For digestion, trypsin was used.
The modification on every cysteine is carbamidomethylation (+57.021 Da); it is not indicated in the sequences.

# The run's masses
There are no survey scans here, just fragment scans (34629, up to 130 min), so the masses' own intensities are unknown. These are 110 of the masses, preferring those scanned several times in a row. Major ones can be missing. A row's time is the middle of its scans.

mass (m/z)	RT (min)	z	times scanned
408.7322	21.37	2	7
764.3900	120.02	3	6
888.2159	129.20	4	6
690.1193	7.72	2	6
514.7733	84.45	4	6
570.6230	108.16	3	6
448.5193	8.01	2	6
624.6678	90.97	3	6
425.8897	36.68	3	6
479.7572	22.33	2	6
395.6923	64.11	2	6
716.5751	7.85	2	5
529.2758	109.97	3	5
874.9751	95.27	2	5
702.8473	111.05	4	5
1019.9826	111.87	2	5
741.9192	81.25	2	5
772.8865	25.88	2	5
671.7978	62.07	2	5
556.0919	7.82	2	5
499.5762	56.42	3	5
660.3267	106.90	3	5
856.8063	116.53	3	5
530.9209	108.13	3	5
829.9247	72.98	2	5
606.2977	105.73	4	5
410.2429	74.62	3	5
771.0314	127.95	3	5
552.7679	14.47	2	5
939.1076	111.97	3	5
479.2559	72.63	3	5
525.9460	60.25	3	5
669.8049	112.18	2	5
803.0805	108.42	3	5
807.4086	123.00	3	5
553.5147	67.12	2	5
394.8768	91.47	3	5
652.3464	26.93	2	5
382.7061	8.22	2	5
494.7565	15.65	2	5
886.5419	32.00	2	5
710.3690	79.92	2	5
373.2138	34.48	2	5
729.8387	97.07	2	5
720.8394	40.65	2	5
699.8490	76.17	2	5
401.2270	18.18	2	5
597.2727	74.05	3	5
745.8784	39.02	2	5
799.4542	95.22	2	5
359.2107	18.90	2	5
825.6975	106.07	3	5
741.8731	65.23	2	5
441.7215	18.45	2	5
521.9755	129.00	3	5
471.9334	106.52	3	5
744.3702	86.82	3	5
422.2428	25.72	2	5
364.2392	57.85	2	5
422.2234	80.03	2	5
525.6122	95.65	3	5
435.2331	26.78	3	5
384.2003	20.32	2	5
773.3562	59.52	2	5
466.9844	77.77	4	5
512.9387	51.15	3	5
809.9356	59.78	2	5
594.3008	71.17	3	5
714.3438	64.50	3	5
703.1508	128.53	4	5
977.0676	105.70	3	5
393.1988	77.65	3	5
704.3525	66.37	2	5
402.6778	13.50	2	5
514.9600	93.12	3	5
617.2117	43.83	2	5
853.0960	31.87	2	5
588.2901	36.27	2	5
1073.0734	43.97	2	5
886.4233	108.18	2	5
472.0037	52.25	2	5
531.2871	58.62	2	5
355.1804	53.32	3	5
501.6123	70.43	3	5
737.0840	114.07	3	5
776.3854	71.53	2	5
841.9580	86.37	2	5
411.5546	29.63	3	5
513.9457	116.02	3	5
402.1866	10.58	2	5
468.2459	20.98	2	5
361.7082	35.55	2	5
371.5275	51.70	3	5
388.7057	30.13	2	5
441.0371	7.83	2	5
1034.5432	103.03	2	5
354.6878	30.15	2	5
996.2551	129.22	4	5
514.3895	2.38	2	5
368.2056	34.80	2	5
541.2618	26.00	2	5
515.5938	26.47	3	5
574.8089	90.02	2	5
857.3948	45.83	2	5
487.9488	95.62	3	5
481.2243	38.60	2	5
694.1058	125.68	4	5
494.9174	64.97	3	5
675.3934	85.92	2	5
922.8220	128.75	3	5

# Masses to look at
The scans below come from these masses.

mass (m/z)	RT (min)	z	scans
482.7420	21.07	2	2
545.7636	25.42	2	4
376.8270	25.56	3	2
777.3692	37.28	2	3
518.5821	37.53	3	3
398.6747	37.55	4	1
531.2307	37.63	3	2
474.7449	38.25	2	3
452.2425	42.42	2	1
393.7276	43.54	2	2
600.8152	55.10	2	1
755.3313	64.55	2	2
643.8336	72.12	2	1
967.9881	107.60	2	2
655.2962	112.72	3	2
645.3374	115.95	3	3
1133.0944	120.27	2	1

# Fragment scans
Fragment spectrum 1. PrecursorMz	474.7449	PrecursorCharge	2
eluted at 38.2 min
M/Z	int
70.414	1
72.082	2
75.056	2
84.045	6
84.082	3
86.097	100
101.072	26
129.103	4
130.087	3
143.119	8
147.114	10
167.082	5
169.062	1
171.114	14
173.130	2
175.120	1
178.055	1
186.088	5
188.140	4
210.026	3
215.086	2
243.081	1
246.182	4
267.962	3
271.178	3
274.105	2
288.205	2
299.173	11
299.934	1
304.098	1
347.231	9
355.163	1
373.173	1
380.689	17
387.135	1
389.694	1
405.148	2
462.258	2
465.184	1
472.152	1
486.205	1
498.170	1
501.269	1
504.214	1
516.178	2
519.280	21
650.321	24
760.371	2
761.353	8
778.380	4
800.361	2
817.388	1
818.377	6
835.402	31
Peak assignments: 86.097 immonium L/I | 835.402 y8 | 101.072 immonium Q | 650.321 y6 | 519.280 y5 | 380.689 y7-H2O++ | 171.114 b2 | 299.173 b3 | 147.114 y1 | 347.231 y3 | 761.353 y7-NH3 | 143.119 a2 | 818.377 y8-NH3 | 84.045 immonium Q-NH3 | 186.088 internal GQ | 778.380 y7 | 129.103 y1-H2O | 246.182 y2 | 130.087 y1-NH3 | 84.082 immonium K-NH3 | 271.178 a3 | 462.258 y4 | 72.082 immonium V | 274.105 internal GDT | 405.148 internal MGDT | 760.371 y7-H2O | 373.173 internal GDTV | 304.098 internal MGD | 817.388 y8-H2O | 501.269 y5-H2O | 389.694 y7++
Interpretation: LGQMGDTVK (near certain, 99%)

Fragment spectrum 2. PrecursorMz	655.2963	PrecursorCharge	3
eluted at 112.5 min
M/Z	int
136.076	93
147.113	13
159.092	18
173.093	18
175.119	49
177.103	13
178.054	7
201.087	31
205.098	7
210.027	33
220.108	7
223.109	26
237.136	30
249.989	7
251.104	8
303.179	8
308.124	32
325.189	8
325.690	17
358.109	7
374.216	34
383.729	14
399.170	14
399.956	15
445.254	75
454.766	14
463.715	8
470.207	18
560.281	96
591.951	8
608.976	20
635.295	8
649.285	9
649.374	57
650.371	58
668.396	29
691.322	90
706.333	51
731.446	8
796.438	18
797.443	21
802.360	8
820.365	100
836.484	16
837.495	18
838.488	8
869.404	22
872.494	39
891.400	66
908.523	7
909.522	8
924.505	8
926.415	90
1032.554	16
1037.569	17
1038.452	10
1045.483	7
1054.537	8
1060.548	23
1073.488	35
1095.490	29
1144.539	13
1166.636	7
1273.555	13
Peak assignments: 820.365 y7 | 560.281 y5 | 136.076 immonium Y | 691.322 y6 | 926.415 b8 | 445.254 y4 | 891.400 y8 | 706.333 b6 | 175.119 y1 | 1073.488 b9 | 374.216 y3 | 201.087 internal AE | 237.136 b2 | 1095.490 y10 | 869.404 b7 | 470.207 internal PDWA | 159.092 immonium W | 173.093 internal AE-CO | 399.170 internal PDW | 177.103 internal GF-CO | 463.715 b8++ | 635.295 b5 | 802.360 y7-H2O | 303.179 y2 | 205.098 internal GF
Interpretation: VHPDWAYGFAEMDAAQR (near certain, 99%)
Probably co-isolated: AVRPMLPAAEQFPYTLR, charge 3, m/z 654.02; its peaks: 649.374 y5 | 668.396 b6 | 796.438 y6 | 836.484 b8

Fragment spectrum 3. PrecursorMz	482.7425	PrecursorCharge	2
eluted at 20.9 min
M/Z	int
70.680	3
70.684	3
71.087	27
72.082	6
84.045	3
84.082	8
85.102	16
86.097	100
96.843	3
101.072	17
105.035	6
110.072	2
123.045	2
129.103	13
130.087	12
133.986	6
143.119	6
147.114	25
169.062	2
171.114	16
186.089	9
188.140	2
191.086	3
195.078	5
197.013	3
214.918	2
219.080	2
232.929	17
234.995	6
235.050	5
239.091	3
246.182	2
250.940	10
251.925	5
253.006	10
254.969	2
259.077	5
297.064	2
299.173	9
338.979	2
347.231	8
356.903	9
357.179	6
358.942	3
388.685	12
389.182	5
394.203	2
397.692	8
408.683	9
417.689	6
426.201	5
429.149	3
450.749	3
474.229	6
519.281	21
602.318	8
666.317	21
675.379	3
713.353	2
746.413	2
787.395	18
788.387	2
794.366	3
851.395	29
Compared with scan 1, the neutral mass is about 16.00 Da heavier. The peaks in common include that scan's b2, b3, y1, y2, y3 and y5. Shifted by that mass, divided by the ion's charge: scan 1's y6 to 666.317, y7++ to 397.692, y8 to 851.395.
Peak assignments: 86.097 immonium L/I | 851.395 y8 | 147.114 y1 | 519.281 y5 | 666.317 y6 | 787.395 y8-CH4SO | 101.072 immonium Q | 171.114 b2 | 129.103 y1-H2O | 388.685 y7-H2O++ | 130.087 y1-NH3 | 299.173 b3 | 186.089 internal GQ | 602.318 y6-CH4SO | 347.231 y3 | 84.082 immonium K-NH3 | 397.692 y7++ | 143.119 a2 | 417.689 y8-NH3++ | 72.082 immonium V | 474.229 p-NH3++ | 389.182 y7-NH3++ | 426.201 y8++ | 84.045 immonium Q-NH3 | 246.182 y2 | 394.203 y8-CH4SO++
Interpretation: LGQM[Oxidation]GDTVK (near certain, 99%)

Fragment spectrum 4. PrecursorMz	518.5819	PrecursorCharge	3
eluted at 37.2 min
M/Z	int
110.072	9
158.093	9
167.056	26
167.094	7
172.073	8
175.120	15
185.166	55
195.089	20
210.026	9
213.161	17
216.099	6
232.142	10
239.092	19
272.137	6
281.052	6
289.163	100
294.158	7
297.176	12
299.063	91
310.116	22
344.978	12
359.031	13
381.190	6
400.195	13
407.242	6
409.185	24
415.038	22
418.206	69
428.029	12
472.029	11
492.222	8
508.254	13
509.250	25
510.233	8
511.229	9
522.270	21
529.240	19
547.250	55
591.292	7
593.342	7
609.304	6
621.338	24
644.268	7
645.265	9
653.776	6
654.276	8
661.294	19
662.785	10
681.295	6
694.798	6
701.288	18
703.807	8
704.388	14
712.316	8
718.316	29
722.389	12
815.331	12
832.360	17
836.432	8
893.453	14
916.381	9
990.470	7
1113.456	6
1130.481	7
Peak assignments: 289.163 y3 | 418.206 y4 | 547.250 y5 | 185.166 a2 | 718.316 y7 | 409.185 internal VGHD | 621.338 b6 | 310.116 internal GHD | 522.270 b5 | 195.089 internal GH | 661.294 y6 | 529.240 y5-H2O | 701.288 y7-NH3 | 832.360 y8 | 213.161 b2 | 175.120 y1 | 893.453 b9 | 400.195 y4-H2O | 722.389 b7 | 815.331 y8-NH3 | 662.785 y13-NH3++ | 232.142 y2 | 110.072 immonium H | 158.093 y1-NH3 | 916.381 y9-NH3 | 172.073 internal NG | 712.316 y14-NH3++ | 836.432 b8 | 167.094 internal GH-CO | 1130.481 y11-NH3 | 294.158 internal VGH | 990.470 b10-NH3 | 644.268 y6-NH3 | 593.342 a6 | 272.137 y3-NH3 | 407.242 b4 | 216.099 internal TN
Interpretation: IVGHDVTNGNEEGGR (near certain, 99%)

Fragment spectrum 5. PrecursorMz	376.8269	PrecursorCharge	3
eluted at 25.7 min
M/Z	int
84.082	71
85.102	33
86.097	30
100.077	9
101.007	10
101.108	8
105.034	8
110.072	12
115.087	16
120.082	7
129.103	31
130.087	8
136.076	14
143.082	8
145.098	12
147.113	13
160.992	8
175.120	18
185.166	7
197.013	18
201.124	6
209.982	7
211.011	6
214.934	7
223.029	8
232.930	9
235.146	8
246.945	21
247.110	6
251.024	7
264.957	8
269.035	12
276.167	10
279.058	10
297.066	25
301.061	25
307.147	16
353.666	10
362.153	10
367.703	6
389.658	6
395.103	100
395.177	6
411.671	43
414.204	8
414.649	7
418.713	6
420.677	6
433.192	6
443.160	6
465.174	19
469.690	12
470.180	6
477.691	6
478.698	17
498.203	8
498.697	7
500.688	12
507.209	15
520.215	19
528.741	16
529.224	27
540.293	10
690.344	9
Peak assignments: 84.082 immonium K-NH3 | 129.103 y1-H2O | 529.224 y10++ | 520.215 y10-H2O++ | 478.698 y9++ | 307.147 y2 | 147.113 y1 | 145.098 a2 | 469.690 y9-H2O++ | 130.087 y1-NH3 | 101.108 immonium K | 470.180 y9-NH3++
Interpretation: ATVTAAPGDCK, carrying a calcium ion in place of two protons (+37.947 Da) at an undetermined site (long shot, 35%)

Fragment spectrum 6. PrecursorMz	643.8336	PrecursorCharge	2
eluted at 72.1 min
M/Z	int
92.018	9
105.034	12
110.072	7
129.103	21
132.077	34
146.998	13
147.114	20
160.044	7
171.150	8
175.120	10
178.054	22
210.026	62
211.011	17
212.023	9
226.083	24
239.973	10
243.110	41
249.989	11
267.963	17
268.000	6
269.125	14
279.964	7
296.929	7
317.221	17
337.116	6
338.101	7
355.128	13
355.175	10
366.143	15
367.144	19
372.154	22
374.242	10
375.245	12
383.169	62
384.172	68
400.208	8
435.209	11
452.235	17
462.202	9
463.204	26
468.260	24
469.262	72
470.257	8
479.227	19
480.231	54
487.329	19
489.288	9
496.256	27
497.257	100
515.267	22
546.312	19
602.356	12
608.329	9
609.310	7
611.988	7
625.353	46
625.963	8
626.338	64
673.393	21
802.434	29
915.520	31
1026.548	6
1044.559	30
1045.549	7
Peak assignments: 243.110 b2 | 915.520 y9 | 1044.559 y10 | 802.434 y8 | 226.083 b2-NH3 | 372.154 b3 | 129.103 y1-H2O | 673.393 y7 | 147.114 y1 | 487.329 y5 | 317.221 y3 | 355.128 b3-NH3 | 602.356 y6 | 1026.548 y10-H2O
Interpretation: NQELEADGIGIK (near certain, 99%)

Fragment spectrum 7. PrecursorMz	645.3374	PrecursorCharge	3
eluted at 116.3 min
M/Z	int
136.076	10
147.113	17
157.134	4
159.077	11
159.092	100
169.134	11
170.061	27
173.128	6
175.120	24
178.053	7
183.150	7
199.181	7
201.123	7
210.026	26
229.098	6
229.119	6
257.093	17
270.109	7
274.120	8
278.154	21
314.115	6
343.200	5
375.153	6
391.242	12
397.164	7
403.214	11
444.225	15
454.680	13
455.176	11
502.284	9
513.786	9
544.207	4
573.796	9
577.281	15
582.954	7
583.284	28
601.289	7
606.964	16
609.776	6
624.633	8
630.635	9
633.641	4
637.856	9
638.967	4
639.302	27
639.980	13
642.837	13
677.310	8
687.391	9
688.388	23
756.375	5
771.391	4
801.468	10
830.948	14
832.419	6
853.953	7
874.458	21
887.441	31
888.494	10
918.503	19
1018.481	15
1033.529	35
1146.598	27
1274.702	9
Peak assignments: 159.092 immonium W | 1033.529 y9 | 1146.598 y10 | 874.458 y16++ | 278.154 y2 | 918.503 y8 | 147.113 y1 | 830.948 y15++ | 391.242 y3 | 637.856 y11++ | 687.391 y12++ | 1274.702 y11 | 274.120 b2 | 375.153 internal SGTE
Interpretation: WSGTEVKLDGEDLLIMK (likely, 70%); alternatively WSGTEVKIDGEDLLIMK (long shot, 30%)
Mass alone cannot separate the I and L versions.

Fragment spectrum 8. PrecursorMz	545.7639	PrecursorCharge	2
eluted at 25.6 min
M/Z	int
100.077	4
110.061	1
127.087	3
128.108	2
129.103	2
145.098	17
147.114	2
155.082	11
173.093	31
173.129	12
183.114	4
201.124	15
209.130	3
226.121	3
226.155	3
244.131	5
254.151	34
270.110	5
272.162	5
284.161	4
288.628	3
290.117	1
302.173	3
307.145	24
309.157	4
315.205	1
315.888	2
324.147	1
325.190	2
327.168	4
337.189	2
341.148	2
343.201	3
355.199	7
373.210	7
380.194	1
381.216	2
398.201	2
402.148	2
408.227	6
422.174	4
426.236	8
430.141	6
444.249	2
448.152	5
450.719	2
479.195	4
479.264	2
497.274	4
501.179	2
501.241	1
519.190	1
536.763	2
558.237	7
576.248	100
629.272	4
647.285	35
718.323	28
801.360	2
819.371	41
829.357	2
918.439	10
Peak assignments: 576.248 y5 | 819.371 y8 | 647.285 y6 | 254.151 b3-H2O | 173.093 b2 | 718.323 y7 | 307.145 y2 | 145.098 a2 | 201.124 internal TV | 173.129 internal TV-CO | 155.082 b2-H2O | 918.439 y9 | 426.236 b5-H2O | 355.199 b4-H2O | 373.210 b4 | 558.237 y5-H2O | 430.141 internal PGDC | 272.162 b3 | 270.110 internal PGD | 244.131 internal TAA | 479.195 y4 | 422.174 y3 | 183.114 internal TV-H2O | 629.272 y6-H2O | 497.274 b6-H2O | 284.161 internal TVT-H2O | 343.201 internal VTAA | 288.628 y5++ | 226.121 internal APG | 302.173 internal TVT | 129.103 y1-H2O | 450.719 y9-H2O++ | 444.249 b5 | 147.114 y1 | 536.763 p-H2O++ | 801.360 y8-H2O | 341.148 internal APGD | 290.117 y2-NH3 | 324.147 y6++ | 501.241 y10-H2O++
Interpretation: ATVTAAPGDCK (near certain, 99%)

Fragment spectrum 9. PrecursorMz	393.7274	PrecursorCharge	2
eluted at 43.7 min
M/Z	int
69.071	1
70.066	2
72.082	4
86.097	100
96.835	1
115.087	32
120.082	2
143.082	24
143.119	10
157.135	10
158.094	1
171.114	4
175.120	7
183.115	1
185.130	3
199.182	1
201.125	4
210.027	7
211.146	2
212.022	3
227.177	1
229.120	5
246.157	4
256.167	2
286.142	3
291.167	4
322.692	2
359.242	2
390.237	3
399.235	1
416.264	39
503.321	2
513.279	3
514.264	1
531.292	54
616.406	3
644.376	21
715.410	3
Peak assignments: 86.097 immonium L/I | 531.292 y5 | 416.264 y4 | 115.087 a2 | 143.082 b2 | 644.376 y6 | 157.135 internal AI-CO | 175.120 y1 | 229.120 internal ID | 246.157 y2 | 201.125 internal ID-CO | 185.130 internal AI | 715.410 y7 | 286.142 internal IDG | 513.279 y5-H2O | 322.692 y6++ | 256.167 b3 | 359.242 y3 | 514.264 y5-NH3 | 399.235 y4-NH3 | 158.094 y1-NH3
Interpretation: AAIDGIAR (likely, 75%); alternatively AALDGIAR (long shot, 20%)
Mass alone cannot separate the I and L versions.
Probably co-isolated: AVLIVSGK, charge 2, m/z 393.76; its peaks: 171.114 b2 | 291.167 y3 | 390.237 y4 | 503.321 y5 | 616.406 y6

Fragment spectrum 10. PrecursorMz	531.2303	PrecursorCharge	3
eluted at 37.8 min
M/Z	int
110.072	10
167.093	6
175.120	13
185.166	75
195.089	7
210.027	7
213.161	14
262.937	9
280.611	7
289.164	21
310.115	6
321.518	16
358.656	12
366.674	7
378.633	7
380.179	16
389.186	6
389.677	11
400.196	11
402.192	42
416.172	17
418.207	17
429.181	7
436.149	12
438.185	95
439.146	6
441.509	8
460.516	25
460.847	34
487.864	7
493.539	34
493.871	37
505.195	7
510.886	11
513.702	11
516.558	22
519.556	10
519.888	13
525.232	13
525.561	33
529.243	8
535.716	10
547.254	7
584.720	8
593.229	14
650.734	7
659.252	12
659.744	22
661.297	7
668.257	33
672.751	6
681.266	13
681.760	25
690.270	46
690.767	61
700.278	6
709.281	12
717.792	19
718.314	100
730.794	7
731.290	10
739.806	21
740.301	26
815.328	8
Relative to scan 4, this peptide measures about 37.95 Da heavier. Shared peaks include scan 4's b2, y1, y3, y4, y5, y6 and y7.
Peak assignments: 718.314 y7 | 185.166 a2 | 690.767 y13++ isotope | 690.270 y13++ | 493.871 y14+++ isotope | 493.539 y14+++ | 460.847 y13+++ isotope | 525.561 p-NH3+++ | 740.301 y14++ isotope | 460.516 y13+++ | 681.760 y13-NH3++ | 289.164 y3 | 739.806 y14++ | 418.207 y4 | 593.229 y11++ | 213.161 b2 | 175.120 y1 | 681.266 y13-H2O++ | 525.232 p-H2O+++ | 400.196 y4-H2O | 110.072 immonium H | 731.290 y14-NH3++ | 815.328 y8-NH3 | 441.509 y12+++ | 529.243 y5-H2O | 584.720 y11-NH3++ | 730.794 y14-H2O++ | 280.611 b5++ | 547.254 y5 | 429.181 b8-NH3++ | 195.089 internal GH | 661.297 y6 | 700.278 b14-H2O++ | 167.093 internal GH-CO
Interpretation: IVGHDVTNGNEEGGR with a calcium ion in place of two protons (+37.947 Da); the site is not settled (very likely, 90%)

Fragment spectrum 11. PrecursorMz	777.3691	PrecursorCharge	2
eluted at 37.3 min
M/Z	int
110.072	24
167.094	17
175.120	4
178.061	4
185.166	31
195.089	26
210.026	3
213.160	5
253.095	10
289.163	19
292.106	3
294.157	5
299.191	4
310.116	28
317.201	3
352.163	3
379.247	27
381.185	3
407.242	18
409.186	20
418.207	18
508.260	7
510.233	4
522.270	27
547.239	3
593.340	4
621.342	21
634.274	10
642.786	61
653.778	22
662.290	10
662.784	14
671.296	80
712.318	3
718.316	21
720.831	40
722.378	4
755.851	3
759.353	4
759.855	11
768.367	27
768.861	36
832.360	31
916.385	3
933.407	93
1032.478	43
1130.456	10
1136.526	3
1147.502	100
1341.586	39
Same neutral mass as scan 4, in a different charge state and at about the same time. The peaks in common include scan 4's b4, b5, b6, y1, y3, y4, y7 and y8.
Peak assignments: 1147.502 y11 | 933.407 y9 | 671.296 y13++ | 642.786 y12++ | 1032.478 y10 | 720.831 y14++ | 1341.586 y13 | 768.861 p-NH3++ | 185.166 a2 | 832.360 y8 | 310.116 internal GHD | 379.247 a4 | 768.367 p-H2O++ | 522.270 b5 | 195.089 internal GH | 110.072 immonium H | 621.342 b6 | 718.316 y7 | 409.186 internal VGHD | 289.163 y3 | 407.242 b4 | 418.207 y4 | 167.094 internal GH-CO | 662.784 y13-NH3++ | 634.274 y12-NH3++ | 662.290 y13-H2O++ | 253.095 internal HD | 213.160 b2 | 294.157 internal VGH | 593.340 a6 | 175.120 y1 | 712.318 y14-NH3++ | 916.385 y9-NH3 | 352.163 internal HDV
Interpretation: IVGHDVTNGNEEGGR (near certain, 99%)

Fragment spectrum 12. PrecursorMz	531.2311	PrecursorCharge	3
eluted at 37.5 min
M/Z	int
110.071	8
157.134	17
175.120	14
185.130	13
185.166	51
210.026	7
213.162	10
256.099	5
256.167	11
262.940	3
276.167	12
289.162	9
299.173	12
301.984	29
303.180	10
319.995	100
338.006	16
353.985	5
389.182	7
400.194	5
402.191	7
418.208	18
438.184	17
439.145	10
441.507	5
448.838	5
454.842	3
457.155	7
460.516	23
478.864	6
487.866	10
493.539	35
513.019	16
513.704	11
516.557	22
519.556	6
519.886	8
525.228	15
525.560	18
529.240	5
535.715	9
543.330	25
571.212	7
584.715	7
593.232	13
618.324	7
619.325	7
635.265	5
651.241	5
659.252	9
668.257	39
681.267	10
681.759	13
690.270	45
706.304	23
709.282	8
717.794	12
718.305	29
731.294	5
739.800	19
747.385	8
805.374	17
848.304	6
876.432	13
Same precursor as scan 10 and at about the same time. The peaks in common include scan 10's y4, y7, y11++, y12+++, y13++, y13+++, y14++ and y14+++.
Peak assignments: 185.166 a2 | 690.270 y13++ | 493.539 y14+++ | 718.305 y7 | 460.516 y13+++ | 739.800 y14++ | 525.560 p-NH3+++ | 418.208 y4 | 525.228 p-H2O+++ | 175.120 y1 | 681.759 y13-NH3++ | 593.232 y11++ | 681.267 y13-H2O++ | 213.162 b2 | 289.162 y3 | 110.071 immonium H | 709.282 b14++ | 584.715 y11-NH3++ | 731.294 y14-NH3++ | 400.194 y4-H2O | 529.240 y5-H2O | 441.507 y12+++
Interpretation: IVGHDVTNGNEEGGR with a calcium ion in place of two protons (+37.947 Da) (unlocalised) (very likely, 90%)

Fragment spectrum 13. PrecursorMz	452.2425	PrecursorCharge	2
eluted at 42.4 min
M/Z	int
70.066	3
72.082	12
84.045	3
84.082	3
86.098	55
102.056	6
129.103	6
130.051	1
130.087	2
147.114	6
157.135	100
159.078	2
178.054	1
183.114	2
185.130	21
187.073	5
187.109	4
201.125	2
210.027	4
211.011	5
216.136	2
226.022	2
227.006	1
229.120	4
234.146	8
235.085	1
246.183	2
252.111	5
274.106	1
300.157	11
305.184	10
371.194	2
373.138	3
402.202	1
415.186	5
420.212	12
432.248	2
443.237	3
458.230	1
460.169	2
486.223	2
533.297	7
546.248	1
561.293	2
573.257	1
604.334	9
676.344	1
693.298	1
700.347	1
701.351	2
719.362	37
Peak assignments: 157.135 a2 | 86.098 immonium L/I | 719.362 y7 | 185.130 b2 | 420.212 y4 | 300.157 b3 | 305.184 y3 | 604.334 y6 | 234.146 y2 | 533.297 y5 | 147.114 y1 | 129.103 y1-H2O | 187.073 internal DA | 415.186 internal DAID | 229.120 internal ID | 84.082 immonium K-NH3 | 443.237 p-H2O++ | 701.351 y7-H2O | 130.087 y1-NH3 | 216.136 y2-H2O | 371.194 b4 | 159.078 internal AS | 201.125 internal ID-CO | 274.106 internal DAS | 402.202 y4-H2O
Interpretation: AIDAIDASK (near certain, 99%)

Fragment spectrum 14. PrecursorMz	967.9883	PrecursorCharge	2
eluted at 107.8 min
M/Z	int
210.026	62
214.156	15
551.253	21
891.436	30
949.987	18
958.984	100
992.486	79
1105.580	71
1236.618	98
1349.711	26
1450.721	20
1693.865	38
Peak assignments: 958.984 p-H2O++ | 1236.618 y11 | 992.486 y9 | 1105.580 y10 | 1693.865 y16 | 891.436 y8 | 1349.711 y12 | 1450.721 y13 | 214.156 a2
Interpretation: QLGGETIMLTGTEMQLGR (very likely, 90%)

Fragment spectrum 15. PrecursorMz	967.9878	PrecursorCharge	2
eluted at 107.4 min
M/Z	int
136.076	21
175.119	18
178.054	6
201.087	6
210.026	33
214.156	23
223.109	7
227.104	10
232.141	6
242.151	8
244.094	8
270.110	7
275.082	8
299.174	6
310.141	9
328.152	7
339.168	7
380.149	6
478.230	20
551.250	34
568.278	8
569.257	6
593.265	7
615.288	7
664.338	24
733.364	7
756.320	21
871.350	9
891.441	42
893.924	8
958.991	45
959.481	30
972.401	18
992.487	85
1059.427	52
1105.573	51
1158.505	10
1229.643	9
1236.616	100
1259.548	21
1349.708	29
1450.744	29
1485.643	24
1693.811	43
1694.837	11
Same precursor as scan 14 and at about the same time. The peaks in common include scan 14's y8, y9, y10, y11, y12 and y13.
Peak assignments: 1236.616 y11 | 992.487 y9 | 1105.573 y10 | 958.991 p-H2O++ | 1693.811 y16 | 891.441 y8 | 959.481 p-NH3++ | 1349.708 y12 | 1450.744 y13 | 214.156 a2 | 175.119 y1 | 242.151 b2 | 568.278 b6-H2O | 244.094 internal GGE | 339.168 b4-NH3 | 733.364 y6 | 569.257 b6-NH3 | 299.174 b3 | 232.141 y2
Interpretation: QLGGETIMLTGTEMQLGR (near certain, 99%)

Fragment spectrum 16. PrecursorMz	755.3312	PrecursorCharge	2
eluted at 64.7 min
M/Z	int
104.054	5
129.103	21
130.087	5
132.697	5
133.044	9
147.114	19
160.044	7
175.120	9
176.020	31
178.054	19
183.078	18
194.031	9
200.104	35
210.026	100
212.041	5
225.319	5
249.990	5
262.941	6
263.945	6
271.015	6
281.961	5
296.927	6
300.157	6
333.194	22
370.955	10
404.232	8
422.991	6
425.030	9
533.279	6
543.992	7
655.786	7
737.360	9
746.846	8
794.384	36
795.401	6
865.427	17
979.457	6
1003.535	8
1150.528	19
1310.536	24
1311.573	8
Peak assignments: 794.384 y7 | 200.104 b2 | 333.194 y2 | 129.103 y1-H2O | 147.114 y1 | 1150.528 y11 | 183.078 b2-NH3 | 865.427 y8 | 737.360 y6 | 133.044 immonium C(cam) | 404.232 y3 | 655.786 y12++ | 979.457 y9 | 533.279 y4 | 130.087 y1-NH3
Interpretation: AQCGNNAGGFEAWK (near certain, 99%)

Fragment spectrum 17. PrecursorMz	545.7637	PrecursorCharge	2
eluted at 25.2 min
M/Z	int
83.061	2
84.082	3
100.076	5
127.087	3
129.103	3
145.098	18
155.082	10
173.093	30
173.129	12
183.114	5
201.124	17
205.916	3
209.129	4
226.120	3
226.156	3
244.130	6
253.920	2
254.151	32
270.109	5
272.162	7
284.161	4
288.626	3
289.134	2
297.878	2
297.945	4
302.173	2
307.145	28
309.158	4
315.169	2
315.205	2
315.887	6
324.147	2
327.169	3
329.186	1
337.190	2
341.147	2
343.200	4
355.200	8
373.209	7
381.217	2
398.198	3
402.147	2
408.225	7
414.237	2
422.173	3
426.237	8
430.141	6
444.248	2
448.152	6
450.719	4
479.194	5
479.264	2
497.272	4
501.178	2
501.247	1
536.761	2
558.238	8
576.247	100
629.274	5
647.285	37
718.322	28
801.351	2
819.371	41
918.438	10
Same precursor as scan 8 and at about the same time. The peaks in common include that scan's y4, y5, y5++, y6, y6++, y7, y8 and y9.
Peak assignments: 576.247 y5 | 819.371 y8 | 647.285 y6 | 254.151 b3-H2O | 173.093 b2 | 307.145 y2 | 718.322 y7 | 145.098 a2 | 201.124 internal TV | 173.129 internal TV-CO | 918.438 y9 | 155.082 b2-H2O | 355.200 b4-H2O | 426.237 b5-H2O | 558.238 y5-H2O | 373.209 b4 | 272.162 b3 | 244.130 internal TAA | 430.141 internal PGDC | 629.274 y6-H2O | 479.194 y4 | 183.114 internal TV-H2O | 270.109 internal PGD | 497.272 b6-H2O | 284.161 internal TVT-H2O | 450.719 y9-H2O++ | 343.200 internal VTAA | 422.173 y3 | 129.103 y1-H2O | 288.626 y5++ | 84.082 immonium K-NH3 | 226.120 internal APG | 289.134 y2-H2O | 302.173 internal TVT | 444.248 b5 | 341.147 internal APGD | 536.761 p-H2O++ | 324.147 y6++ | 501.247 y10-H2O++
Interpretation: ATVTAAPGDCK (near certain, 99%)

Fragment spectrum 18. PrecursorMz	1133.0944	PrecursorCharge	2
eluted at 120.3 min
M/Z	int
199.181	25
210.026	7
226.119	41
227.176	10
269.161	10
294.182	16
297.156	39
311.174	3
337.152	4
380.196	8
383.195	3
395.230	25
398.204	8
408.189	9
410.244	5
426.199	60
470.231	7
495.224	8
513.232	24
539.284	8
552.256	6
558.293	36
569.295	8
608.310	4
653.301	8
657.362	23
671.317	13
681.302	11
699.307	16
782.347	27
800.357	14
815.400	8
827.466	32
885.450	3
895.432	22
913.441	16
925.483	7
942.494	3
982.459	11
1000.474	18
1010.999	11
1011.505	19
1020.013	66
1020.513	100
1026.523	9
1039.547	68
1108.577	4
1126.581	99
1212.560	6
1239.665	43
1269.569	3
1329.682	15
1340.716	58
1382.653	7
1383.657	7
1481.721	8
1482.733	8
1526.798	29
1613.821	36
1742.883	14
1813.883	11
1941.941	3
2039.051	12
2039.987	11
Peak assignments: 1020.513 y19++ isotope | 1126.581 y10 | 1039.547 y9 | 1020.013 y19++ | 426.199 internal PGAAE | 1340.716 y12 | 1239.665 y11 | 226.119 internal PGA | 297.156 internal PGAA | 558.293 y4 | 1613.821 y14 | 827.466 y7 | 1526.798 y13 | 395.230 y3 | 199.181 a2 | 513.232 internal PGAAES | 657.362 y5 | 1011.505 y19-NH3++ | 294.182 y2 | 1742.883 y15 | 1010.999 y19-H2O++ | 227.176 b2 | 1026.523 b10 | 925.483 b9 | 1108.577 y10-H2O | 383.195 internal PDGI | 942.494 y8
Interpretation: IIPGAAESWTISPDGIVYTFK (near certain, 99%)

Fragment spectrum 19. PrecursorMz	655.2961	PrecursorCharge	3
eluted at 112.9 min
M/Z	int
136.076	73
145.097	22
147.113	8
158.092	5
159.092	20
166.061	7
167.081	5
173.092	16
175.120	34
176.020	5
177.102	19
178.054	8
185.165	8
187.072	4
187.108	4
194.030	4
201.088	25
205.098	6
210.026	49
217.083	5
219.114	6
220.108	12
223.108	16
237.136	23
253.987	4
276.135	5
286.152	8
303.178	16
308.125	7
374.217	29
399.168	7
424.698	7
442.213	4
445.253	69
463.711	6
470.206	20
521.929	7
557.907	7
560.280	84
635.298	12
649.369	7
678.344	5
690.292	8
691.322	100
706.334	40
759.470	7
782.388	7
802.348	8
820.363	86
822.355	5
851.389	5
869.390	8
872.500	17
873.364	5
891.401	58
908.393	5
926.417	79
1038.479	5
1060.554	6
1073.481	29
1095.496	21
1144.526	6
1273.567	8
The same precursor as scan 2 and at about the same time. The peaks in common include scan 2's y2, y3, y4, y5, y6, y7, y8 and y10.
Peak assignments: 691.322 y6 | 820.363 y7 | 560.280 y5 | 926.417 b8 | 136.076 immonium Y | 445.253 y4 | 891.401 y8 | 706.334 b6 | 175.120 y1 | 374.217 y3 | 1073.481 b9 | 201.088 internal AE | 237.136 b2 | 1095.496 y10 | 159.092 immonium W | 470.206 internal PDWA | 177.102 internal GF-CO | 303.178 y2 | 173.092 internal AE-CO | 635.298 b5 | 1273.567 b11 | 690.292 internal PDWAYG | 869.390 b7 | 286.152 y2-NH3 | 802.348 y7-H2O | 399.168 internal PDW | 219.114 internal FA | 1144.526 b10 | 463.711 b8++ | 205.098 internal GF | 1038.479 y9 | 851.389 b7-H2O | 822.355 b15-H2O++ | 276.135 internal GFA | 158.092 y1-NH3 | 187.072 internal DA
Interpretation: VHPDWAYGFAEMDAAQR (near certain, 99%)

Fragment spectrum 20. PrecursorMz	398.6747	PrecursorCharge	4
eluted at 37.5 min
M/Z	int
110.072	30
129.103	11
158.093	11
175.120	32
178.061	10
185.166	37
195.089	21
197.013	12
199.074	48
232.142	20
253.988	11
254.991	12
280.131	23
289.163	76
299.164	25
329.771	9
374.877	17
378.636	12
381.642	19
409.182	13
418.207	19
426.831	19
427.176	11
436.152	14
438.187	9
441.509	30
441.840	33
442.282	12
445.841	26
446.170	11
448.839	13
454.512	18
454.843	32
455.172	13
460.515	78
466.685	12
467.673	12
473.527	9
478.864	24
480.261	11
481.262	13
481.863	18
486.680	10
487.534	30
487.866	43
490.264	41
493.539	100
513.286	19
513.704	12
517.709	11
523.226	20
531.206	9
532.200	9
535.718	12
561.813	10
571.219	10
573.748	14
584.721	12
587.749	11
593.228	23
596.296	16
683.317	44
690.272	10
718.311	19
The same neutral mass as scan 10, in a different charge state and at about the same time. A modification may sit on another residue here, which would move the fragments between the two sites. Shared peaks include that scan's y1, y3, y4, y11++, y12+++, y13++, y13+++ and y14+++.
Peak assignments: 493.539 y14+++ | 460.515 y13+++ | 289.163 y3 | 185.166 a2 | 441.840 y12+++ isotope | 175.120 y1 | 441.509 y12+++ | 110.072 immonium H | 593.228 y11++ | 232.142 y2 | 418.207 y4 | 409.182 internal VGHD | 378.636 y7++ | 584.721 y11-NH3++ | 535.718 y10++ | 587.749 b11++ | 158.093 y1-NH3 | 690.272 y13++
Interpretation: IVGHDVTNGNEEGGR + a calcium ion in place of two protons (+37.947 Da) (site open) (very likely, 90%)

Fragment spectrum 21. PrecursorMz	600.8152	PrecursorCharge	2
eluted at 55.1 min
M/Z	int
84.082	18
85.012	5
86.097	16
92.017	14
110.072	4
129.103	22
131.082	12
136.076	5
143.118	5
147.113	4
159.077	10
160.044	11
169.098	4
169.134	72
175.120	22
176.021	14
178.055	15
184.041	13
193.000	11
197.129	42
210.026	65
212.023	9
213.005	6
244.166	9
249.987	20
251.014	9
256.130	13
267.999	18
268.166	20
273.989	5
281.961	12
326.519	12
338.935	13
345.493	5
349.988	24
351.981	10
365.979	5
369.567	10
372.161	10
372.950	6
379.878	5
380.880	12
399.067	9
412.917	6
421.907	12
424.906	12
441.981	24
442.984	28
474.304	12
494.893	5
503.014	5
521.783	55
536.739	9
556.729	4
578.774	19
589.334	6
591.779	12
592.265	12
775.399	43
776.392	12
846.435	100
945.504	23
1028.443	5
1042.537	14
Peak assignments: 846.435 y8 | 521.783 y10++ | 775.399 y7 | 945.504 y9 | 175.120 y1 | 268.166 internal APV | 86.097 immonium L/I | 256.130 b3 | 474.304 y4 | 131.082 a2 | 159.077 b2 | 589.334 y5
Interpretation: SAPVAGEDSVLR (near certain, 99%)

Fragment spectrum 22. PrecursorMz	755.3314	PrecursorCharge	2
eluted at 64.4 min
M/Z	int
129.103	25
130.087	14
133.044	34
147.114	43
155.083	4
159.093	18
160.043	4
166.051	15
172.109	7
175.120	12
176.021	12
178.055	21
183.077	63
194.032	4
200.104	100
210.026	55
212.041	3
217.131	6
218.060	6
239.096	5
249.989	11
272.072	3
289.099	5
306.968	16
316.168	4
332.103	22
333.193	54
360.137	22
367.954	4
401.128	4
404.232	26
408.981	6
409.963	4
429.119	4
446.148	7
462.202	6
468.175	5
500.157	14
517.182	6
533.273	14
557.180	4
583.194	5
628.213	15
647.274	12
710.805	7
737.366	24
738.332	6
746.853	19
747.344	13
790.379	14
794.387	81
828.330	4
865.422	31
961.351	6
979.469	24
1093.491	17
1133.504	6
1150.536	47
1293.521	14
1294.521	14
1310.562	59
The same precursor as scan 16 and at about the same time. Shared peaks include that scan's y2, y3, y4, y6, y7, y8, y9 and y11.
Peak assignments: 200.104 b2 | 794.387 y7 | 183.077 b2-NH3 | 1310.562 y12 | 333.193 y2 | 1150.536 y11 | 147.114 y1 | 133.044 immonium C(cam) | 865.422 y8 | 404.232 y3 | 129.103 y1-H2O | 979.469 y9 | 737.366 y6 | 360.137 b3 | 332.103 internal CGN | 159.093 immonium W | 628.213 b6-NH3 | 533.273 y4 | 1294.521 y12-NH3 isotope | 130.087 y1-NH3 | 1293.521 y12-NH3 | 647.274 y12-NH3++ | 172.109 a2 | 446.148 internal CGNN | 710.805 y13-H2O++ | 218.060 internal CG | 1133.504 y11-NH3 | 289.099 internal QC | 316.168 y2-NH3
Interpretation: AQCGNNAGGFEAWK (near certain, 99%)

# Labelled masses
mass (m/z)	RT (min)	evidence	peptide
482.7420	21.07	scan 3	LGQM[Oxidation]GDTVK
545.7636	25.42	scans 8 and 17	ATVTAAPGDCK
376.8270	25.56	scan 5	ATVTAAPGDCK with a calcium ion in place of two protons (+37.947 Da) (unlocalised) (only a guess)
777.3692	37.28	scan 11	IVGHDVTNGNEEGGR
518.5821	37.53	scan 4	IVGHDVTNGNEEGGR
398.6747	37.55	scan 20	IVGHDVTNGNEEGGR, carrying a calcium ion in place of two protons (+37.947 Da) at an undetermined site
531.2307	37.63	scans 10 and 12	IVGHDVTNGNEEGGR + a calcium ion in place of two protons (+37.947 Da) (site open)
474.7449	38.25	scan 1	LGQMGDTVK
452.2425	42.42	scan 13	AIDAIDASK
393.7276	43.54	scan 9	AAIDGIAR (I or L uncertain)
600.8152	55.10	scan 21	SAPVAGEDSVLR
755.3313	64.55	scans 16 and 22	AQCGNNAGGFEAWK
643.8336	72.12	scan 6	NQELEADGIGIK
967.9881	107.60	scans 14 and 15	QLGGETIMLTGTEMQLGR
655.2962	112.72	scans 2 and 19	VHPDWAYGFAEMDAAQR
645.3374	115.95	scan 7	WSGTEVKLDGEDLLIMK (I or L uncertain)
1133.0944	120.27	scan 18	IIPGAAESWTISPDGIVYTFK